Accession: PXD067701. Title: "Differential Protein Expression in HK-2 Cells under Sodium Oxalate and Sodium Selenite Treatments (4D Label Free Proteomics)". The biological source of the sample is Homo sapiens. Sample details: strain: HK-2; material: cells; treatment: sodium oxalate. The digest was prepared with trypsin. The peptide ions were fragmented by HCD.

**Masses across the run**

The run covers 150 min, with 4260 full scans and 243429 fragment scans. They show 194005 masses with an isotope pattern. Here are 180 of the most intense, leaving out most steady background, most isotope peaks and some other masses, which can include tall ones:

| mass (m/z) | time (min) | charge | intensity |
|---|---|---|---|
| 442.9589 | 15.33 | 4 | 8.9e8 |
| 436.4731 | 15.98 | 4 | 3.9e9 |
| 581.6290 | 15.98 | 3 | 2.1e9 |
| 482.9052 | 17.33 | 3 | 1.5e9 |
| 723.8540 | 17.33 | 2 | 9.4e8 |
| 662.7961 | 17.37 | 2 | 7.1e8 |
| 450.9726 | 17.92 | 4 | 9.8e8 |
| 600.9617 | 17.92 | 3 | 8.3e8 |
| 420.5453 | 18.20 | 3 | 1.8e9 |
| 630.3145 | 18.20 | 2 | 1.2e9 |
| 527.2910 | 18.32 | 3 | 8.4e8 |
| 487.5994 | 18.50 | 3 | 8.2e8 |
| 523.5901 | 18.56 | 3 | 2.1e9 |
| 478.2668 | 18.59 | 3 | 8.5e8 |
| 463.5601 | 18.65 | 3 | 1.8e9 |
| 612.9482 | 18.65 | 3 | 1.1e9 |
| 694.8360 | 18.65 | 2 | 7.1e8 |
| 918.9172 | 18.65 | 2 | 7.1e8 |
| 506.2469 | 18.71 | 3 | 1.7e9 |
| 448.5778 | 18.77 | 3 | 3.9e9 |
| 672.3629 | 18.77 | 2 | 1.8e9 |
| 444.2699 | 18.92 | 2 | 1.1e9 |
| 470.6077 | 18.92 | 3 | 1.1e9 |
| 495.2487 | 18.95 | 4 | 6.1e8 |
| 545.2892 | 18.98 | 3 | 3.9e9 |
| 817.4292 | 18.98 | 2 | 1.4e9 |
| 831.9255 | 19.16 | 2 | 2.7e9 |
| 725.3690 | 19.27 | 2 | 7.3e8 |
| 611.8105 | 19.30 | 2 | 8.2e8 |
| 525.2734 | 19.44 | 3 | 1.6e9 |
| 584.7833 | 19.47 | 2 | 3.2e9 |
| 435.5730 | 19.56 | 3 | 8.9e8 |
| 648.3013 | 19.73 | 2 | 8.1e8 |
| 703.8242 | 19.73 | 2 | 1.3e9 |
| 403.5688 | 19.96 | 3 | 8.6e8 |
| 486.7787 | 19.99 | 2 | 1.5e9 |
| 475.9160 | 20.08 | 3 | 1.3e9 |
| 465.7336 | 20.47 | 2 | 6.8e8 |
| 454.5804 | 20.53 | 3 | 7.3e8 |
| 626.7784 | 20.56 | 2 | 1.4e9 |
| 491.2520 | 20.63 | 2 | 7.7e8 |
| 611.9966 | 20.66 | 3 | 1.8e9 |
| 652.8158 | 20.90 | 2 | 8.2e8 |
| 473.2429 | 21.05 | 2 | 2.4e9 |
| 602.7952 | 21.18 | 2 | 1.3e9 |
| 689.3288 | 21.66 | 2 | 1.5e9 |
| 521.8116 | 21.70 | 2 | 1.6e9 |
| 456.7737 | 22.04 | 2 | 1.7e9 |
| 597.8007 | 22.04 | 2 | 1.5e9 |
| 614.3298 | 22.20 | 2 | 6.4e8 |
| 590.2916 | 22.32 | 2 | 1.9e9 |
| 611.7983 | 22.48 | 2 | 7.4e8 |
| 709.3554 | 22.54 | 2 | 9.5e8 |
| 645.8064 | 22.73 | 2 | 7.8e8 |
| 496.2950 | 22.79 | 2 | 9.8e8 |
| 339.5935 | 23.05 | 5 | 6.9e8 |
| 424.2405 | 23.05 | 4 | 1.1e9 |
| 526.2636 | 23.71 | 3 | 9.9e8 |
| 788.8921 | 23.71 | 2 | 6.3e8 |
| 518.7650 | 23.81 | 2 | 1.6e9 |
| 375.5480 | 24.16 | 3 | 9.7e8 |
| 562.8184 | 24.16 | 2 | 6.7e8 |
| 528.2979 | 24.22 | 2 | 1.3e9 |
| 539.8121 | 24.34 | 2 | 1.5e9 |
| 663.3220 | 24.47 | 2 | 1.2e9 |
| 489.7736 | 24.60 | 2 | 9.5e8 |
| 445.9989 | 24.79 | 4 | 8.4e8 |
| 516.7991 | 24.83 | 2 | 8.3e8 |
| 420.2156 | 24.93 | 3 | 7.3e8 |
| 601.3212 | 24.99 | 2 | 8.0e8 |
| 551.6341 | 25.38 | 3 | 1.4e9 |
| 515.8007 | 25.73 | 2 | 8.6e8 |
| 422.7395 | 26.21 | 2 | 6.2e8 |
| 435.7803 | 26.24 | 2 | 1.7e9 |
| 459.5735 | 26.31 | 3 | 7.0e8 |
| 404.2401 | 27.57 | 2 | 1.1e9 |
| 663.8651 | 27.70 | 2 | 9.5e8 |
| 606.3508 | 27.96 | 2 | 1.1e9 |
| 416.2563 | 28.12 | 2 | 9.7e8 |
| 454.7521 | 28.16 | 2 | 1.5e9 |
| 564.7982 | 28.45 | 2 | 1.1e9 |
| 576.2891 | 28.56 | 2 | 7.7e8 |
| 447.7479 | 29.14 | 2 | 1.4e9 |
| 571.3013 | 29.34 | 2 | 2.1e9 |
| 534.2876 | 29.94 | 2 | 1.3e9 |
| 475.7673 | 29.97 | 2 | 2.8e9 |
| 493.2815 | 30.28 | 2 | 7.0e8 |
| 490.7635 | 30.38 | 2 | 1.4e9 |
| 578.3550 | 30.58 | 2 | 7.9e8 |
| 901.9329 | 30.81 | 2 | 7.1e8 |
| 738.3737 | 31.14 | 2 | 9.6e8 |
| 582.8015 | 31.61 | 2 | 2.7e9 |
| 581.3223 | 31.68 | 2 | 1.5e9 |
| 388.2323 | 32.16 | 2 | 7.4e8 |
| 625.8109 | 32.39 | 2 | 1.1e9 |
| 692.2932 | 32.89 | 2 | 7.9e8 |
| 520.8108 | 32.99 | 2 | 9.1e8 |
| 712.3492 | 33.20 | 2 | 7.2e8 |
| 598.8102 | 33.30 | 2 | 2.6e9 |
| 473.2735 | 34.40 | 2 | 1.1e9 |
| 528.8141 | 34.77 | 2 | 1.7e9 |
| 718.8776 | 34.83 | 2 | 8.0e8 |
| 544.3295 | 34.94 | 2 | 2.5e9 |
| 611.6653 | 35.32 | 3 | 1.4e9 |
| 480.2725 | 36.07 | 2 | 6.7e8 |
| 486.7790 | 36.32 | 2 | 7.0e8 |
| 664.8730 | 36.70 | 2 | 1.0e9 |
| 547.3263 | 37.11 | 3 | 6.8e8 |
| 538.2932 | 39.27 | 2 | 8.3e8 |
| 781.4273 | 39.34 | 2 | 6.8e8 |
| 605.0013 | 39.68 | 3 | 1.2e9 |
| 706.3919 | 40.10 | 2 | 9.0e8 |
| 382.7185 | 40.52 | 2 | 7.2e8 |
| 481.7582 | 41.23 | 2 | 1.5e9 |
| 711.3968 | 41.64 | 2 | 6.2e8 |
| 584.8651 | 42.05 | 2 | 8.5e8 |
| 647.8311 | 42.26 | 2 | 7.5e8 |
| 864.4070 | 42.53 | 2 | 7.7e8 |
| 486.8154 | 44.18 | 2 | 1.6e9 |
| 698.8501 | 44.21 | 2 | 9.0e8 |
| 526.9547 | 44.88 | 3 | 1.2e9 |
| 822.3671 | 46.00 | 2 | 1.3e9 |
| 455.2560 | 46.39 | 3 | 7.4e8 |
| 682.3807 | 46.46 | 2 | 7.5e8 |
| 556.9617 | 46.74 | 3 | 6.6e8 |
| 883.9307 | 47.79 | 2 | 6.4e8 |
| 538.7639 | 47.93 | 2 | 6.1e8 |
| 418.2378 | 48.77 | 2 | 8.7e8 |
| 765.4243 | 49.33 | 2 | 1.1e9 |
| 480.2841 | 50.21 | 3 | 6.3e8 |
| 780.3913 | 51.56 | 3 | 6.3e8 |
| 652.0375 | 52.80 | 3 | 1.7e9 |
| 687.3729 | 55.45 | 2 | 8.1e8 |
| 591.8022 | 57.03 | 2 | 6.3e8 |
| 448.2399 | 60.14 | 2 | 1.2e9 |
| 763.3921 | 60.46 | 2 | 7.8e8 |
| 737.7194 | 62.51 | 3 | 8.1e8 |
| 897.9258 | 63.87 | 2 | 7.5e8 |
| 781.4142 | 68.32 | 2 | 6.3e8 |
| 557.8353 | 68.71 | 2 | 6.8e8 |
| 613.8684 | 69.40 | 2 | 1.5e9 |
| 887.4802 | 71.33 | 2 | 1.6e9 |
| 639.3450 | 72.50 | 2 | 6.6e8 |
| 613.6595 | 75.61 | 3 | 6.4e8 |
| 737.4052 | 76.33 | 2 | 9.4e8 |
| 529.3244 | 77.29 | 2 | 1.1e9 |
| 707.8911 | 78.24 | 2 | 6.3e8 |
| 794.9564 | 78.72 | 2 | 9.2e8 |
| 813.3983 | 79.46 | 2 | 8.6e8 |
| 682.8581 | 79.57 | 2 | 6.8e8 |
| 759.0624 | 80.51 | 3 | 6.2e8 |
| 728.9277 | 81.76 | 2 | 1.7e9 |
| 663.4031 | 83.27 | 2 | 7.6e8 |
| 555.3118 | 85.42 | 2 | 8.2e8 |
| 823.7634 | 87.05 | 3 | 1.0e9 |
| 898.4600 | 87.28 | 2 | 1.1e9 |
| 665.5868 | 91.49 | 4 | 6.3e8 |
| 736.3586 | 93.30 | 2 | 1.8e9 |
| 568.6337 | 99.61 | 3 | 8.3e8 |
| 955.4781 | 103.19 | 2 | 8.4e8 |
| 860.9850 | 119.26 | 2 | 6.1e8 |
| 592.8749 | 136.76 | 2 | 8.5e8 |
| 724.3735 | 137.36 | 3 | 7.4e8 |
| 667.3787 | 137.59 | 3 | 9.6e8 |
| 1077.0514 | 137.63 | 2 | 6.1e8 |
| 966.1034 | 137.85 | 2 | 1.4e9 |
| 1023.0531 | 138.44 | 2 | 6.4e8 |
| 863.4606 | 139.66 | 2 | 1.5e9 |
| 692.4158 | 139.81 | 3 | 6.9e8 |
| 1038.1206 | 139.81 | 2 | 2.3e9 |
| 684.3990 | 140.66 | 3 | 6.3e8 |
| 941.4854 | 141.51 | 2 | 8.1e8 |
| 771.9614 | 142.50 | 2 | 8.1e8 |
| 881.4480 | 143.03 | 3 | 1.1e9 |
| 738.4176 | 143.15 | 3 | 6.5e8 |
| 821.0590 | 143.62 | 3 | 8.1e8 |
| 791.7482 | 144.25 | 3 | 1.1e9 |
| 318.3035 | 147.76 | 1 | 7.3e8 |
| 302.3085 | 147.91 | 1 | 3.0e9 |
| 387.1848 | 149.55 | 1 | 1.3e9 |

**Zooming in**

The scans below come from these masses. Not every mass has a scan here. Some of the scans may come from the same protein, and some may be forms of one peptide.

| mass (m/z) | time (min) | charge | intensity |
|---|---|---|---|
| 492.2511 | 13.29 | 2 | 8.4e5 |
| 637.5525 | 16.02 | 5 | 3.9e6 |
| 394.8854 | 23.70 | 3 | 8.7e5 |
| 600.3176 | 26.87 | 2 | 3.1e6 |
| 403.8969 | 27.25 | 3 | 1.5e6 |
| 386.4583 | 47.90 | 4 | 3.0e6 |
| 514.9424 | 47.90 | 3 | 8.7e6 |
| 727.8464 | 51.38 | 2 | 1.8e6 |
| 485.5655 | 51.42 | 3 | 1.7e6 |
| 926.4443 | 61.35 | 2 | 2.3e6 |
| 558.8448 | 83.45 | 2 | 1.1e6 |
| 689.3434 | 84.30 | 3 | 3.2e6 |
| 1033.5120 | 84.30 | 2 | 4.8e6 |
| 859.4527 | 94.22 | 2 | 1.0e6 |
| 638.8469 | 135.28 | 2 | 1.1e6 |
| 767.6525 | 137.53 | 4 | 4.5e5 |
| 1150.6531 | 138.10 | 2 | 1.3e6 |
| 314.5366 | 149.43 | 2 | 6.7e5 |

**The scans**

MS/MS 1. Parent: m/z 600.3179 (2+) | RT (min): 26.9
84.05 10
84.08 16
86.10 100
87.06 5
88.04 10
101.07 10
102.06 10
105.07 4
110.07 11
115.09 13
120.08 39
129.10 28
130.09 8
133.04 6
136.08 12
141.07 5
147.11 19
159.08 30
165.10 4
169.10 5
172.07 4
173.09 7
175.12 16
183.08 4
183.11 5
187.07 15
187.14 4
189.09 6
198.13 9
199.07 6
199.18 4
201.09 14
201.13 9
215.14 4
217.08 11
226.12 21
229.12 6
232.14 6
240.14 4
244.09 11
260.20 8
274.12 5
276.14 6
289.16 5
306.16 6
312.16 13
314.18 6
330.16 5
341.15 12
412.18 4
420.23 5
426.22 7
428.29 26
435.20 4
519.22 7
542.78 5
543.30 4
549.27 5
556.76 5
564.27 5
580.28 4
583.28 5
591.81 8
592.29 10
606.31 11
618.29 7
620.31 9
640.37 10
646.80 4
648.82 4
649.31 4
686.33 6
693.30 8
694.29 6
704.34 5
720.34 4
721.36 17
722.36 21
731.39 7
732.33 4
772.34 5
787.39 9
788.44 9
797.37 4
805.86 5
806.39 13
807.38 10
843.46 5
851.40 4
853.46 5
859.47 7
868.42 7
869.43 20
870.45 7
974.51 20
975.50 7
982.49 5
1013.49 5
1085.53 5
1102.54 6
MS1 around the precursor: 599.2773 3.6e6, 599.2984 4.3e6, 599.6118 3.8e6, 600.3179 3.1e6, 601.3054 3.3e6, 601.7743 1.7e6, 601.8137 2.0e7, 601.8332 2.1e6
Putative peptide: PQDASC(cam)LPALK
Probability: 0.99
Other possibilities: nothing close
From: Presequence protease, mitochondrial (PITRM1, Q5JRX3)
Explained peaks:
* 84.05 = immonium Q-NH3
* 84.08 = immonium K-NH3
* 86.10 = immonium L/I
* 88.04 = immonium D
* 101.07 = immonium Q
* 129.10 = y1-H2O
* 130.09 = y1-NH3
* 133.04 = immonium C(cam)
* 147.11 = y1
* 198.13 = a2
* 226.12 = b2
* 260.20 = y2
* 341.15 = b3
* 412.18 = b4
* 428.29 = y4
* 542.78 = y10-H2O 2+
* 591.81 = prec-NH3 2+
* 772.34 = b7
* 788.44 = y7
* 859.47 = y8
* 974.51 = y9
* 1085.53 = y10-NH3
* 1102.54 = y10

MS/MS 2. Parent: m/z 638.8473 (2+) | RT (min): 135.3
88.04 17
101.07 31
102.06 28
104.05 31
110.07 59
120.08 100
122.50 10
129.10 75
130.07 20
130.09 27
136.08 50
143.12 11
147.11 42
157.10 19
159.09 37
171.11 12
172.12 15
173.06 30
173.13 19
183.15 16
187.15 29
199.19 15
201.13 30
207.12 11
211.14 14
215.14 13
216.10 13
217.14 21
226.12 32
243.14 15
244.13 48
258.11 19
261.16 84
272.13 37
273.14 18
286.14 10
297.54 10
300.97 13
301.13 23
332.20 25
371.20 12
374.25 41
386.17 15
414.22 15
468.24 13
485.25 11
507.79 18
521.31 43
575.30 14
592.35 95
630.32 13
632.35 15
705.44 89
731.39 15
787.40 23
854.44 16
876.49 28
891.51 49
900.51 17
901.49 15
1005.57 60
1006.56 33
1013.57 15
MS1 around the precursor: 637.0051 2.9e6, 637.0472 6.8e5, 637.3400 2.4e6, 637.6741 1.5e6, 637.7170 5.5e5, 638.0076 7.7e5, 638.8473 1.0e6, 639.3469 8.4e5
Putative peptide: DGVNWLAFLNK
Probability: 0.99
Other possibilities: nothing close
From: TATA-binding protein-associated factor 172 (BTAF1, O14981)
Explained peaks:
* 88.04 = a1
* 120.08 = immonium F
* 129.10 = y1-H2O
* 130.09 = y1-NH3
* 147.11 = y1
* 157.10 = int GV
* 159.09 = immonium W
* 173.06 = b2
* 244.13 = a3
* 261.16 = y2
* 272.13 = b3
* 273.14 = int NW-CO
* 301.13 = int NW
* 374.25 = y3
* 386.17 = b4
* 414.22 = int NWL
* 521.31 = y4
* 592.35 = y5
* 705.44 = y6
* 1005.57 = y8

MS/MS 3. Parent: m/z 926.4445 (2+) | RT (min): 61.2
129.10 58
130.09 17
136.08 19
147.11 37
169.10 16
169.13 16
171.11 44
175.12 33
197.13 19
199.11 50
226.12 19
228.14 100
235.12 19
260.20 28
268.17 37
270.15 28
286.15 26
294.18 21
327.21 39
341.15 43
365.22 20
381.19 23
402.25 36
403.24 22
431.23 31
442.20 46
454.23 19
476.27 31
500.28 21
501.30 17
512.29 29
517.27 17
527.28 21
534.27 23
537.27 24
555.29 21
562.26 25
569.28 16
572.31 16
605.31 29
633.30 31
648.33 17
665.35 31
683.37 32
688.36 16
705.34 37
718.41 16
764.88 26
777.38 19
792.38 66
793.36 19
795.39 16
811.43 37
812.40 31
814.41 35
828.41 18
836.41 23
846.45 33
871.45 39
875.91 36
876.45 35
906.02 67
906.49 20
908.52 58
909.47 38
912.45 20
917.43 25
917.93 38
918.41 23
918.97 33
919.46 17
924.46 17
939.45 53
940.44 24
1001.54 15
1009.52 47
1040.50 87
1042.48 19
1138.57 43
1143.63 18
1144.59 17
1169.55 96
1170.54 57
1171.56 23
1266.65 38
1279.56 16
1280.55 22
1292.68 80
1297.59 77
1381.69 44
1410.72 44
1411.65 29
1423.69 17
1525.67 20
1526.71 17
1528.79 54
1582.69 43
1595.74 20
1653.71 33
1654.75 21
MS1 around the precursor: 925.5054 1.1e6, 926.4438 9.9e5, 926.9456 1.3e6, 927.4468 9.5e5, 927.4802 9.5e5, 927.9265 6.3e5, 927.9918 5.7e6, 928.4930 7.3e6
Putative peptide: TPAGDLQETFSGMDQVR
Probability: 0.99
Other possibilities: nothing close
From: Presequence protease, mitochondrial (PITRM1, Q5JRX3)
Explained peaks:
* 171.11 = a2
* 175.12 = y1
* 199.11 = b2
* 226.12 = int PAG
* 270.15 = b3
* 341.15 = int PAGD
* 402.25 = y3
* 442.20 = b5
* 454.23 = int PAGDL
* 517.27 = y4
* 537.27 = b6-H2O
* 555.29 = b6
* 648.33 = y5
* 705.34 = y6
* 792.38 = y7
* 875.91 = y16 2+
* 917.43 = prec-H2O 2+
* 917.93 = prec-NH3 2+
* 939.45 = y8
* 1040.50 = y9
* 1042.48 = b10-H2O
* 1169.55 = y10
* 1279.56 = y11-H2O
* 1280.55 = y11-NH3
* 1297.59 = y11
* 1525.67 = y13
* 1582.69 = y14

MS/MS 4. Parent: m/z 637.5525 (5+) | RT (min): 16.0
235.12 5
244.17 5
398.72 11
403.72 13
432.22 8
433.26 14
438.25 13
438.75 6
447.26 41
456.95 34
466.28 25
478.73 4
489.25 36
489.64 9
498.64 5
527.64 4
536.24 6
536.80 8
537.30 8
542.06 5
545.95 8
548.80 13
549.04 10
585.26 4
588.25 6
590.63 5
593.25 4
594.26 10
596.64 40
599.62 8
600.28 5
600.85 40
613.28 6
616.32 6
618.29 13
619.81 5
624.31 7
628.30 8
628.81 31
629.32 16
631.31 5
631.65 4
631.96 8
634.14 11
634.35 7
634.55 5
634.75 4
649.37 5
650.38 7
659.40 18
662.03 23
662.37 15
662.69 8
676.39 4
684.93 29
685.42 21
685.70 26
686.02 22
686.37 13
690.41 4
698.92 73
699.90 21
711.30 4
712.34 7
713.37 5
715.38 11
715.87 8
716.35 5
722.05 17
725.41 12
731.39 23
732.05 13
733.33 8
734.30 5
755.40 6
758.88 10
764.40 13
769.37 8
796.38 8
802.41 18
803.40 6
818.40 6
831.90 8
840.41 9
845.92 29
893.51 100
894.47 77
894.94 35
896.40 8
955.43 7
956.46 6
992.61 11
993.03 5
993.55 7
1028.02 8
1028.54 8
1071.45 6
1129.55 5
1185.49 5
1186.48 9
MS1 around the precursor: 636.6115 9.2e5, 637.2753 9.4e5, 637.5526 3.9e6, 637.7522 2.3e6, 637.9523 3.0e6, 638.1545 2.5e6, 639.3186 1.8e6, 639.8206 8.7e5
Putative peptide: RPVRPHTVEKPVPSSSGGDAHVPHGSQVIR
Probability: 0.90
Other possibilities: nothing close
From: Presequence protease, mitochondrial (PITRM1, Q5JRX3)
Explained peaks:
* 398.72 = y7 2+
* 433.26 = b11 3+
* 438.25 = y8-H2O 2+
* 438.75 = y8-NH3 2+
* 447.26 = y8 2+
* 466.28 = b12 3+
* 498.64 = b13 3+
* 527.64 = b14 3+
* 536.80 = b9 2+
* 596.64 = y18 3+
* 600.85 = b10 2+
* 634.14 = prec-NH3 5+
* 649.37 = b11 2+
* 659.40 = y6
* 662.03 = b19 3+
* 685.70 = b20 3+
* 690.41 = b12-NH3 2+
* 698.92 = b12 2+
* 715.38 = y14 2+
* 731.39 = b21 3+
* 758.88 = y15 2+
* 764.40 = b22 3+
* 802.41 = y16 2+
* 845.92 = y17 2+
* 893.51 = y8

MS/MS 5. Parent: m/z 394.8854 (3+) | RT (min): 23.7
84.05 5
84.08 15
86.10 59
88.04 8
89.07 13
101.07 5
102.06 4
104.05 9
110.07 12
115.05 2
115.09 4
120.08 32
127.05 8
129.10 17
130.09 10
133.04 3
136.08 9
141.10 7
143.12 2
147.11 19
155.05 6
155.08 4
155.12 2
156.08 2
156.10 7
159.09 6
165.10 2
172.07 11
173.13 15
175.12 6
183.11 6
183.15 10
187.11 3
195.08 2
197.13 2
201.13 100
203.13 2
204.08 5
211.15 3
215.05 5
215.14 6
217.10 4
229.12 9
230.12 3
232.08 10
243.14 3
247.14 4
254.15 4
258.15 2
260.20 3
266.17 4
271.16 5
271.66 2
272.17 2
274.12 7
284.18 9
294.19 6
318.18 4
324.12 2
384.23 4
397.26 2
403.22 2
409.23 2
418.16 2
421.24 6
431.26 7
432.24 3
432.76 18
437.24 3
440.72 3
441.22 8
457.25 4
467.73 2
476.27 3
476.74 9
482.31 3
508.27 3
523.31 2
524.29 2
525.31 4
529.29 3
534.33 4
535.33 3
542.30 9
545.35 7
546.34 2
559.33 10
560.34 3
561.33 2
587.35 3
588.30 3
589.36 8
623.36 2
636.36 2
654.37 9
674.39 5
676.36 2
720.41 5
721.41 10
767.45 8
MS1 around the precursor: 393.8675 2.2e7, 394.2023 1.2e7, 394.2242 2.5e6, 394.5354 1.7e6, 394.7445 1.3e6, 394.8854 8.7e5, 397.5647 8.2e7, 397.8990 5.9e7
Putative peptide: GNFPLEQHLK
Probability: 0.99
Other possibilities: nothing close
From: Presequence protease, mitochondrial (PITRM1, Q5JRX3)
Explained peaks:
* 84.05 = immonium E-H2O
* 84.08 = immonium K-NH3
* 86.10 = immonium L/I
* 101.07 = immonium Q
* 102.06 = immonium E
* 110.07 = immonium H
* 120.08 = immonium F
* 129.10 = y1-H2O
* 130.09 = y1-NH3
* 147.11 = y1
* 155.05 = b2-NH3
* 172.07 = b2
* 260.20 = y2
* 384.23 = y6 2+
* 397.26 = y3
* 432.76 = y7 2+
* 636.36 = y5-H2O
* 654.37 = y5
* 767.45 = y6

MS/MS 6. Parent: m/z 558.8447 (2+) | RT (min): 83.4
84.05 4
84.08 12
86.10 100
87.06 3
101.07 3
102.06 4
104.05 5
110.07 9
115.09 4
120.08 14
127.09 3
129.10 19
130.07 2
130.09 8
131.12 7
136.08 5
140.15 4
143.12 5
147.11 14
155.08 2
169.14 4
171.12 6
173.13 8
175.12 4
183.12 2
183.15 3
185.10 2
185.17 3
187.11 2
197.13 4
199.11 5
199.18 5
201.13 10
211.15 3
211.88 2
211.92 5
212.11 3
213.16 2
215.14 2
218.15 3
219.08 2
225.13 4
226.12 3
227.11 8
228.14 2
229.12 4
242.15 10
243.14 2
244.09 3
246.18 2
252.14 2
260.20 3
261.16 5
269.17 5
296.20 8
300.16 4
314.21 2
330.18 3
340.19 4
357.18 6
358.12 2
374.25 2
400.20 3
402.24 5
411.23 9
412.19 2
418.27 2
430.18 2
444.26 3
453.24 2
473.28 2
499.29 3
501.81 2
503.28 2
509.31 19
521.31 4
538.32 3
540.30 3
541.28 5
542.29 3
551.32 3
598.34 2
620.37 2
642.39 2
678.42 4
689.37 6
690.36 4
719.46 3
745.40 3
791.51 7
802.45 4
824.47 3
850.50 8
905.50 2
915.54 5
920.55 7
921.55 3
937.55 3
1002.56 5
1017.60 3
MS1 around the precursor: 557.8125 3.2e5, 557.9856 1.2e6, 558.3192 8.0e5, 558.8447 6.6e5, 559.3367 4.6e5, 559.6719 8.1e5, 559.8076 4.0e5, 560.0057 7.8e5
Putative peptide: VPELFLTAVK
Probability: 0.99
Other possibilities: nothing close
From: Presequence protease, mitochondrial (PITRM1, Q5JRX3)
Explained peaks:
* 84.05 = immonium E-H2O
* 84.08 = immonium K-NH3
* 86.10 = immonium L/I
* 102.06 = immonium E
* 120.08 = immonium F
* 129.10 = y1-H2O
* 130.09 = y1-NH3
* 147.11 = y1
* 169.14 = a2
* 197.13 = b2
* 246.18 = y2
* 340.19 = int PEL
* 418.27 = y4
* 509.31 = y9 2+
* 678.42 = y6
* 791.51 = y7
* 920.55 = y8
* 1017.60 = y9

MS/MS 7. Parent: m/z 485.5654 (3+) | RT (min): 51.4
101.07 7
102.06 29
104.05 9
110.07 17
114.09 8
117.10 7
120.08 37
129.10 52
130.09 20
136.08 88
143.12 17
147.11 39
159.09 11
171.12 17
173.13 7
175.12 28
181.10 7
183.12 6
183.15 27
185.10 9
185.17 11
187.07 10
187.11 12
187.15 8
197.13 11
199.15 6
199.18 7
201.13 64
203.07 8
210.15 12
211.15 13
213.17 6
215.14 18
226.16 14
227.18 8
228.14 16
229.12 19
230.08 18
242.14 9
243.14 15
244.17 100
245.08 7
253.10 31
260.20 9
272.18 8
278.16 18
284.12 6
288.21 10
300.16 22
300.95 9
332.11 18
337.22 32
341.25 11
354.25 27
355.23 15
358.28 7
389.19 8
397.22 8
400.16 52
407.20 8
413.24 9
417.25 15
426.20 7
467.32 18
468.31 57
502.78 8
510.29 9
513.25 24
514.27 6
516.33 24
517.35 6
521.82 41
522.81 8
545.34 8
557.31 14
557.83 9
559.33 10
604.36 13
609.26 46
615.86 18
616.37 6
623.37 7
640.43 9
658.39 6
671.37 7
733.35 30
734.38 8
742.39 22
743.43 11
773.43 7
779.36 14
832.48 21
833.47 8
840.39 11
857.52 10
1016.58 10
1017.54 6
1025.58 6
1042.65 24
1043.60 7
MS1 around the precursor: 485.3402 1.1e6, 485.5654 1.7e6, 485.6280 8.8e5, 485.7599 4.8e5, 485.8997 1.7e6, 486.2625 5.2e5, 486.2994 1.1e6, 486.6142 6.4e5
Putative peptide: DHFLYGLSDEMK
Probability: 0.99
Other possibilities: nothing close
From: Presequence protease, mitochondrial (PITRM1, Q5JRX3)
Explained peaks:
* 102.06 = immonium E
* 104.05 = immonium M
* 110.07 = immonium H
* 120.08 = immonium F
* 129.10 = y1-H2O
* 130.09 = y1-NH3
* 136.08 = immonium Y
* 147.11 = y1
* 253.10 = b2
* 278.16 = y2
* 332.11 = int SDE
* 389.19 = y3-H2O
* 400.16 = b3
* 407.20 = y3
* 513.25 = b4
* 609.26 = y5
* 779.36 = y7

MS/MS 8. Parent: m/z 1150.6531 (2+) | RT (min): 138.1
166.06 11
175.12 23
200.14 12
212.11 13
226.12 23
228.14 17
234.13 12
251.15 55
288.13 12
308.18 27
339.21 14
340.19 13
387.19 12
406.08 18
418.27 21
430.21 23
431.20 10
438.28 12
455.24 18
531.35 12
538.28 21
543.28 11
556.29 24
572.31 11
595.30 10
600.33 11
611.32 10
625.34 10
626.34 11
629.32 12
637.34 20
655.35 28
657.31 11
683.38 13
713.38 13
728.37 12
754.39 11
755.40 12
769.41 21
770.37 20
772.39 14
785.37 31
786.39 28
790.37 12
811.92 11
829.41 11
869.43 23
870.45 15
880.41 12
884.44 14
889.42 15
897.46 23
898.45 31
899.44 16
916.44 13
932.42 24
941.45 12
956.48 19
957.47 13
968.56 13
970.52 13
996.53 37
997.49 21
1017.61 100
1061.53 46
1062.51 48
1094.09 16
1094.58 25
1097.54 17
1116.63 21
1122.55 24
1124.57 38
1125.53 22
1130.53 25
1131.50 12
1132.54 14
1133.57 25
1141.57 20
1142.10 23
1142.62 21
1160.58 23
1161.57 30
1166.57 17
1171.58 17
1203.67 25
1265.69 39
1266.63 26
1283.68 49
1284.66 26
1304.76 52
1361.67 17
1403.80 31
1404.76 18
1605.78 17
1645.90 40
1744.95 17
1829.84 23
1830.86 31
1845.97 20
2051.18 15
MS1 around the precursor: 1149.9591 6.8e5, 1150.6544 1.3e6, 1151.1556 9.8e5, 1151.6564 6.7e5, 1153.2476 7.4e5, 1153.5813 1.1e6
Putative peptide: IHGFTVNQVTSVPELFLTAVK
Probability: 0.99
Other possibilities: nothing close
From: Presequence protease, mitochondrial (PITRM1, Q5JRX3)
Explained peaks:
* 251.15 = b2
* 308.18 = b3
* 418.27 = y4
* 455.24 = b4
* 531.35 = y5
* 538.28 = b5-H2O
* 556.29 = b5
* 637.34 = b6-H2O
* 655.35 = b6
* 755.40 = b14 2+
* 769.41 = b7
* 811.92 = b15 2+
* 897.46 = b8
* 996.53 = b9
* 1017.61 = y9
* 1094.09 = y20 2+
* 1166.57 = b11-H2O
* 1265.69 = b12-H2O
* 1266.63 = b12-NH3
* 1283.68 = b12
* 1304.76 = y12
* 1403.80 = y13
* 1645.90 = y15

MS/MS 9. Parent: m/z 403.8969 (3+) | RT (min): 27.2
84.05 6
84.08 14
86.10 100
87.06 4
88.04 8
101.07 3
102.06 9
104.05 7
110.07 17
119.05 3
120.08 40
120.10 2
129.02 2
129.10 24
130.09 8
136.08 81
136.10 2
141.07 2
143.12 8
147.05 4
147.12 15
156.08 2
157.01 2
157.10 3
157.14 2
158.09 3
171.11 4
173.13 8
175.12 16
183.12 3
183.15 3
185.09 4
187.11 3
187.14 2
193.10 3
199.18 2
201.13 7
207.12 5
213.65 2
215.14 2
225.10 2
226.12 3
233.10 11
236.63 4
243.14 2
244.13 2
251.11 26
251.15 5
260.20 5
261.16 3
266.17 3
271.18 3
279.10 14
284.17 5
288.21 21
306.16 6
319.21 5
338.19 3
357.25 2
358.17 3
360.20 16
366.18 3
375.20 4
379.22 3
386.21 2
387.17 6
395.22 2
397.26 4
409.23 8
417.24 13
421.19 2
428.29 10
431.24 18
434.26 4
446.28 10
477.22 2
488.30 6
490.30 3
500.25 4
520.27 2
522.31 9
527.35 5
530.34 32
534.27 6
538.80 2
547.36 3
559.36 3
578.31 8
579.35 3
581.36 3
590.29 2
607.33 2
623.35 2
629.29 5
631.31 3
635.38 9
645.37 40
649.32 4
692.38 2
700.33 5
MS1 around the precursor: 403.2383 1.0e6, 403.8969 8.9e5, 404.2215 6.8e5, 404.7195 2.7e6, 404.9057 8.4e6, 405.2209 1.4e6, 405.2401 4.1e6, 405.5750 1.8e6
Putative peptide: DDRIEALLHK
Probability: 0.95
Other possibilities: nothing close
From: Presequence protease, mitochondrial (PITRM1, Q5JRX3)
Explained peaks:
* 84.05 = immonium E-H2O
* 84.08 = immonium K-NH3
* 86.10 = immonium L/I
* 88.04 = a1
* 102.06 = immonium E
* 110.07 = immonium H
* 129.10 = y1-H2O
* 130.09 = y1-NH3
* 147.12 = y1
* 284.17 = y2
* 387.17 = b3
* 397.26 = y3
* 500.25 = b4
* 629.29 = b5
* 700.33 = b6

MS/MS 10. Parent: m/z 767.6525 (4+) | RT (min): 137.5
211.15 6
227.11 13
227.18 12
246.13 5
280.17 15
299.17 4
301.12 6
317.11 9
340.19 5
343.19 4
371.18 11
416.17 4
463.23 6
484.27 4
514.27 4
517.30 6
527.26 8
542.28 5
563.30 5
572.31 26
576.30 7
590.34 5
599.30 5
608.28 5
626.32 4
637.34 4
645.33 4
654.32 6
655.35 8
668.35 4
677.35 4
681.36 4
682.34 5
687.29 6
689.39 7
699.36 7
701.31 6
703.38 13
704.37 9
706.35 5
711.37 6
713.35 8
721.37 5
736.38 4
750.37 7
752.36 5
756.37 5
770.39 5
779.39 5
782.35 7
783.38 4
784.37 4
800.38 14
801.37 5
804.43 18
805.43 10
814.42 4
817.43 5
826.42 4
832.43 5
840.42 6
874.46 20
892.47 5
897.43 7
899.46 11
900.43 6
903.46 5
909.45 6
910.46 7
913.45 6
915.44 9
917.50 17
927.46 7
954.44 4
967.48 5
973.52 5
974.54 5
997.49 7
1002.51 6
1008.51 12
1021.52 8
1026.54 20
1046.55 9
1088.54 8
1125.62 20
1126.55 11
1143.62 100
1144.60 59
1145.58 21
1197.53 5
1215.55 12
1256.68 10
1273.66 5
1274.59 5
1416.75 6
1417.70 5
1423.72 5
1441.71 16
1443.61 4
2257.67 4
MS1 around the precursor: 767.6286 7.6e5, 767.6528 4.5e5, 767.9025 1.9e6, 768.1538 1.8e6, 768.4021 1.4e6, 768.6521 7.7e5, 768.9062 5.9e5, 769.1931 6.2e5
Putative peptide: LLPDHTYSVVSGGDPLC(cam)IPELTWEQLK
Probability: 0.99
Other possibilities: nothing close
From: Presequence protease, mitochondrial (PITRM1, Q5JRX3)
Explained peaks:
* 227.18 = b2
* 340.19 = int IPE
* 343.19 = y5-H2O 2+
* 463.23 = int LPDH
* 517.30 = y4
* 563.30 = b10 2+
* 572.31 = y9 2+
* 626.32 = b12-H2O 2+
* 677.35 = b6
* 703.38 = y5
* 804.43 = y6
* 805.43 = y13-NH3 2+
* 817.43 = b16-H2O 2+
* 826.42 = b16 2+
* 840.42 = b7
* 897.43 = b17-H2O 2+
* 909.45 = b8-H2O
* 915.44 = y24 3+
* 917.50 = y7
* 927.46 = b8
* 1002.51 = b19-H2O 2+
* 1008.51 = b9-H2O
* 1021.52 = y18 2+
* 1026.54 = b9
* 1046.55 = y8
* 1143.62 = y9
* 1256.68 = y10
* 1441.71 = b14

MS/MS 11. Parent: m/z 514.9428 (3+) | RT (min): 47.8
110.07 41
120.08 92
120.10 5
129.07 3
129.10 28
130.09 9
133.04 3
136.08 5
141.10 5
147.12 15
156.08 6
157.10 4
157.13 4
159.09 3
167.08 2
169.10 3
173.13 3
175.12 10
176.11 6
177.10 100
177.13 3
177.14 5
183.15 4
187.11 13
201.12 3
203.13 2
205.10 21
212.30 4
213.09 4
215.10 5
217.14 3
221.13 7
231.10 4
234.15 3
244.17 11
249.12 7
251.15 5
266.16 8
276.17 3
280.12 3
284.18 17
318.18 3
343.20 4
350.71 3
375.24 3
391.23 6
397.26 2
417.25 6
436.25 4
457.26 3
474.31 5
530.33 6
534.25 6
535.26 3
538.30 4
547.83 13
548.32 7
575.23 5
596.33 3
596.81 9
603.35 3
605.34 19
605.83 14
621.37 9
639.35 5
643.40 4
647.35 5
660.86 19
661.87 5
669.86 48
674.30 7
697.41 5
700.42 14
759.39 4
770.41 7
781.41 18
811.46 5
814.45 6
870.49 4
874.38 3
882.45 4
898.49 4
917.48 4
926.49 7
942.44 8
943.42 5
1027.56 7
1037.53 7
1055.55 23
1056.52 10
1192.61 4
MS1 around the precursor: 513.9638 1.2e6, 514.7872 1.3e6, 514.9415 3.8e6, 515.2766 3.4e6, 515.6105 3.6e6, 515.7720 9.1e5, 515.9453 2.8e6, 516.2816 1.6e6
Against scan 9, this peptide measures about 333.14 Da heavier. The peaks in common include scan 9's y1, y2 and y3.
Putative peptide: GFEDDRIEALLHK
Probability: 0.90
Other possibilities: nothing close
From: Presequence protease, mitochondrial (PITRM1, Q5JRX3)
Explained peaks:
* 110.07 = immonium H
* 120.08 = immonium F
* 129.10 = y1-H2O
* 130.09 = y1-NH3
* 147.12 = y1
* 177.10 = a2
* 205.10 = b2
* 251.15 = int LH
* 266.16 = y2-H2O
* 284.18 = y2
* 397.26 = y3
* 547.83 = y9 2+
* 596.33 = y10-H2O 2+
* 605.34 = y10 2+
* 660.86 = y11-H2O 2+
* 669.86 = y11 2+

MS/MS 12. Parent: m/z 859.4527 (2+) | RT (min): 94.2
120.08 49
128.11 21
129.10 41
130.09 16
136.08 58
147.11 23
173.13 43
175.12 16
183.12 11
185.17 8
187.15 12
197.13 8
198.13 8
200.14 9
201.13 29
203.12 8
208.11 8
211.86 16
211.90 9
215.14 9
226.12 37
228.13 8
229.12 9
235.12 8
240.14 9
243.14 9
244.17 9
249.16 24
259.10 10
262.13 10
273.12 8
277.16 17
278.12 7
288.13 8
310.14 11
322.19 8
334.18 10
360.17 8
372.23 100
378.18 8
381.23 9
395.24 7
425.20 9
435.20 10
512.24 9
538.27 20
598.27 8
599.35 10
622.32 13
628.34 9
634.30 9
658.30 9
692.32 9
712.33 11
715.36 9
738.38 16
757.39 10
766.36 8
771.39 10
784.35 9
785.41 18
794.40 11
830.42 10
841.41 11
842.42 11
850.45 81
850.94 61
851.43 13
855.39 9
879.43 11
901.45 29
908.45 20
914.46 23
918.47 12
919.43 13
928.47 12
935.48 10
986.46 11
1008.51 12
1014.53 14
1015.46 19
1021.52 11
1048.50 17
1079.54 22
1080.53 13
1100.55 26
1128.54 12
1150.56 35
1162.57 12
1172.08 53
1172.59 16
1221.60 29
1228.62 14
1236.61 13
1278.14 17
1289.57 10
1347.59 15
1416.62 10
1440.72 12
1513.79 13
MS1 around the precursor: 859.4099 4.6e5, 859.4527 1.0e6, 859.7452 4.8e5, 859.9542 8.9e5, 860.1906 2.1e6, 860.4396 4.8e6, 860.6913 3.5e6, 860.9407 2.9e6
Putative peptide: QPTLQAAELIDSEFR
Probability: 0.99
Other possibilities: nothing close
From: TATA-binding protein-associated factor 172 (BTAF1, O14981)
Explained peaks:
* 120.08 = immonium F
* 175.12 = y1
* 198.13 = a2
* 208.11 = b2-H2O
* 226.12 = b2
* 310.14 = b3-NH3
* 322.19 = y2
* 538.27 = y4
* 622.32 = b6-NH3
* 738.38 = y13-NH3 2+
* 766.36 = y6
* 850.45 = prec-H2O 2+
* 850.94 = prec-NH3 2+
* 935.48 = b9-NH3
* 1008.51 = y8
* 1079.54 = y9
* 1150.56 = y10

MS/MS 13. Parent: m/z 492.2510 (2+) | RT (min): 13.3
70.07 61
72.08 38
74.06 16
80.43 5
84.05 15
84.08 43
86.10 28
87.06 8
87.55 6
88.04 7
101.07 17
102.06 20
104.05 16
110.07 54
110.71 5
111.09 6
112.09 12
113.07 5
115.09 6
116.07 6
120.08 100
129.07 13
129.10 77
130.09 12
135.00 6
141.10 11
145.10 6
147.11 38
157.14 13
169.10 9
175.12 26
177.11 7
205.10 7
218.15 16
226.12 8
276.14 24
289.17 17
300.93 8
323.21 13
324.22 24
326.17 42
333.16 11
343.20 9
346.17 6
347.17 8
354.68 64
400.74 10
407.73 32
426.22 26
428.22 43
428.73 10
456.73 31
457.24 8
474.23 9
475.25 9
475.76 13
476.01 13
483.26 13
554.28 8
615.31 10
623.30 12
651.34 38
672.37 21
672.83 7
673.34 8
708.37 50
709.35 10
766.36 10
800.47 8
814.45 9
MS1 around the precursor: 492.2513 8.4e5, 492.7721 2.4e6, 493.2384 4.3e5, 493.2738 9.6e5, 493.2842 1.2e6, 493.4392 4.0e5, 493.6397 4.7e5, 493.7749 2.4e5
Putative peptide: AGFGPQHNR
Probability: 0.99
Other possibilities: nothing close
From: OCIA domain-containing protein 2 (OCIAD2, Q56VL3)
Explained peaks:
* 70.07 = immonium P
* 84.05 = immonium Q-NH3
* 87.06 = immonium N
* 101.07 = a2
* 110.07 = immonium H
* 112.09 = immonium R-NH3
* 120.08 = immonium F
* 129.07 = b2
* 175.12 = y1
* 177.11 = int GF-CO
* 205.10 = int GF
* 226.12 = int PQ
* 276.14 = b3
* 289.17 = y2
* 326.17 = y5 2+
* 333.16 = b4
* 346.17 = y6-NH3 2+
* 354.68 = y6 2+
* 426.22 = y3
* 428.22 = y7 2+
* 456.73 = y8 2+
* 554.28 = y4
* 651.34 = y5
* 708.37 = y6

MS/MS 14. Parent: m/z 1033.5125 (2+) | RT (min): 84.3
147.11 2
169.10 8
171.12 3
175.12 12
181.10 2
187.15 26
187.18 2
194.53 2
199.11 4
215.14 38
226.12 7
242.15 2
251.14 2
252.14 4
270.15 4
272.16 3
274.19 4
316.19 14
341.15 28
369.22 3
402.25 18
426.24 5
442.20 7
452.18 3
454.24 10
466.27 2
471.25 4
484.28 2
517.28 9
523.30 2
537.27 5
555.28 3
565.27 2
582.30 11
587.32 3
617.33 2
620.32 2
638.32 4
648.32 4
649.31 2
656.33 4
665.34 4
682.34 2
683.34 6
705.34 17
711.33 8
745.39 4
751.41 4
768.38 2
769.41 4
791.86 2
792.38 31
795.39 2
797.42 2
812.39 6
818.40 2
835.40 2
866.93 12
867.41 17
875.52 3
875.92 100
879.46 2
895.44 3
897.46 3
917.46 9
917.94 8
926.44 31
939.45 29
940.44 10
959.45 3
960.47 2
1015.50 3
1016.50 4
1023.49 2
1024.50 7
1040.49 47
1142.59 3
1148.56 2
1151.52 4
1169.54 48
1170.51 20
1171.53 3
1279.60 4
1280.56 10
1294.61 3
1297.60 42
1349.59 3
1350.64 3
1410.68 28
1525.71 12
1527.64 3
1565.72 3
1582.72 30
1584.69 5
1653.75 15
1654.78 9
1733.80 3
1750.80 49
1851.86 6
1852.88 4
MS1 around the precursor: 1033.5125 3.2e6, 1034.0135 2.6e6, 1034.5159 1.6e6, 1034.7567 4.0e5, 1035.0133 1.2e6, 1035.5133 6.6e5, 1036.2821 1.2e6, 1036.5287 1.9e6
Relative to scan 3, the neutral mass is about 214.14 Da heavier. Shared peaks include that scan's y6, y7, y8, y9, y10, y11, y14 and y16 2+. Moved by the same mass: that scan's b3 to 484.28 (b5 here), b5 to 656.33 (b7 here), b6 to 769.41 (b8 here).
Putative peptide: TLTPAGDLQETFSGMDQVR
Probability: 0.99
Other possibilities: nothing close
From: Presequence protease, mitochondrial (PITRM1, Q5JRX3)
Explained peaks:
* 169.10 = int PA
* 171.12 = int TP-CO
* 175.12 = y1
* 181.10 = int TP-H2O
* 187.15 = a2
* 199.11 = int TP
* 215.14 = b2
* 226.12 = int PAG
* 242.15 = int LQ
* 274.19 = y2
* 316.19 = b3
* 341.15 = int PAGD
* 402.25 = y3
* 454.24 = int PAGDL
* 466.27 = b5-H2O
* 484.28 = b5
* 517.28 = y4
* 523.30 = b6-H2O
* 582.30 = int PAGDLQ
* 638.32 = b7-H2O
* 648.32 = y5
* 649.31 = y11 2+
* 656.33 = b7
* 705.34 = y6
* 751.41 = b8-H2O
* 769.41 = b8
* 791.86 = y14 2+
* 792.38 = y7
* 866.93 = y16-H2O 2+
* 867.41 = y16-NH3 2+
* 875.92 = y16 2+
* 879.46 = b9-H2O
* 897.46 = b9
* 917.94 = y17-NH3 2+
* 926.44 = y17 2+
* 939.45 = y8
* 1024.50 = prec-H2O 2+
* 1040.49 = y9
* 1151.52 = y10-H2O
* 1169.54 = y10
* 1279.60 = y11-H2O
* 1280.56 = y11-NH3
* 1297.60 = y11
* 1410.68 = y12
* 1525.71 = y13
* 1565.72 = y14-NH3
* 1582.72 = y14
* 1653.75 = y15
* 1733.80 = y16-NH3
* 1750.80 = y16
* 1851.86 = y17

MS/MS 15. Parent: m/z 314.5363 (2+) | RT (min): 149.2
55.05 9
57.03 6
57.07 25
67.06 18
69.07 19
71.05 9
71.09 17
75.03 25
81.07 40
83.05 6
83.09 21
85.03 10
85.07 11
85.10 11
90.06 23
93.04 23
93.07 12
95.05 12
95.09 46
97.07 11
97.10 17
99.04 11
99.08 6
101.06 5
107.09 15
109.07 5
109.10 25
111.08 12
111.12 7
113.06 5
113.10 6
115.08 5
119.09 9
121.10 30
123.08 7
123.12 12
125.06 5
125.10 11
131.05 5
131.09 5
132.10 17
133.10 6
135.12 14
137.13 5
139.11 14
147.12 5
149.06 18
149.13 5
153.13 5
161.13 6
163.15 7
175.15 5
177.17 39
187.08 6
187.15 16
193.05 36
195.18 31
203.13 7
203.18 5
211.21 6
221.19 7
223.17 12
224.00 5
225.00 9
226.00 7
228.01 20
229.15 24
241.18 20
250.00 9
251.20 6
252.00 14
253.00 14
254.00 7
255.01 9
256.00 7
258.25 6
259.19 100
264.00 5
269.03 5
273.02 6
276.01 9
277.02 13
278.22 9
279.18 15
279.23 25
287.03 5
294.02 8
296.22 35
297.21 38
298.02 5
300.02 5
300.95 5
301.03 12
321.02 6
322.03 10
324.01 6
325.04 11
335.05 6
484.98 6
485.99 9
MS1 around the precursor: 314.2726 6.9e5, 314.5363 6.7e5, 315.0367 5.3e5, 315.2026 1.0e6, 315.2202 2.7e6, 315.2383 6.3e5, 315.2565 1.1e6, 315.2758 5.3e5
Putative peptide: unknown

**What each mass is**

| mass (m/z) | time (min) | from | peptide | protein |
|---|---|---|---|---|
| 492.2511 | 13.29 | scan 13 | AGFGPQHNR | OCIAD2 |
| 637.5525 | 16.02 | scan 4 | RPVRPHTVEKPVPSSSGGDAHVPHGSQVIR | PITRM1 |
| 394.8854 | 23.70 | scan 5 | GNFPLEQHLK | PITRM1 |
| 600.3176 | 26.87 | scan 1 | PQDASC(cam)LPALK | PITRM1 |
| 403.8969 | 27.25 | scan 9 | DDRIEALLHK | PITRM1 |
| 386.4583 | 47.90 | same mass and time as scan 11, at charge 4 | GFEDDRIEALLHK | PITRM1 |
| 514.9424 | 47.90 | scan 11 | GFEDDRIEALLHK | PITRM1 |
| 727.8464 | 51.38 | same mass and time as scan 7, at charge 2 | DHFLYGLSDEMK | PITRM1 |
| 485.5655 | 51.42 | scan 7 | DHFLYGLSDEMK | PITRM1 |
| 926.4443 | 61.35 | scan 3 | TPAGDLQETFSGMDQVR | PITRM1 |
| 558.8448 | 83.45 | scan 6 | VPELFLTAVK | PITRM1 |
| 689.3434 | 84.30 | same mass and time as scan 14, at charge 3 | TLTPAGDLQETFSGMDQVR | PITRM1 |
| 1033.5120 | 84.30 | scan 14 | TLTPAGDLQETFSGMDQVR | PITRM1 |
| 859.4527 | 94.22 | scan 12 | QPTLQAAELIDSEFR | BTAF1 |
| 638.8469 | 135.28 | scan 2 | DGVNWLAFLNK | BTAF1 |
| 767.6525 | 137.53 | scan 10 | LLPDHTYSVVSGGDPLC(cam)IPELTWEQLK | PITRM1 |
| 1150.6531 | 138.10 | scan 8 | IHGFTVNQVTSVPELFLTAVK | PITRM1 |
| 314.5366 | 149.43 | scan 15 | unlabelled | - |

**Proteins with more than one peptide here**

- Scans 1, 3, 4, 5, 6, 7, 8, 9, 10, 11 and 14: 11 peptides of Presequence protease, mitochondrial (PITRM1, Q5JRX3). These scans cover residues 46-66, 225-251, 269-278, 419-431, 551-561, 729-747, 811-840 and 975-986 of its 1037 residues.
- Scans 2 and 12: 2 peptides of TATA-binding protein-associated factor 172 (BTAF1, O14981). These scans cover residues 187-201 and 1272-1282 of its 1849 residues.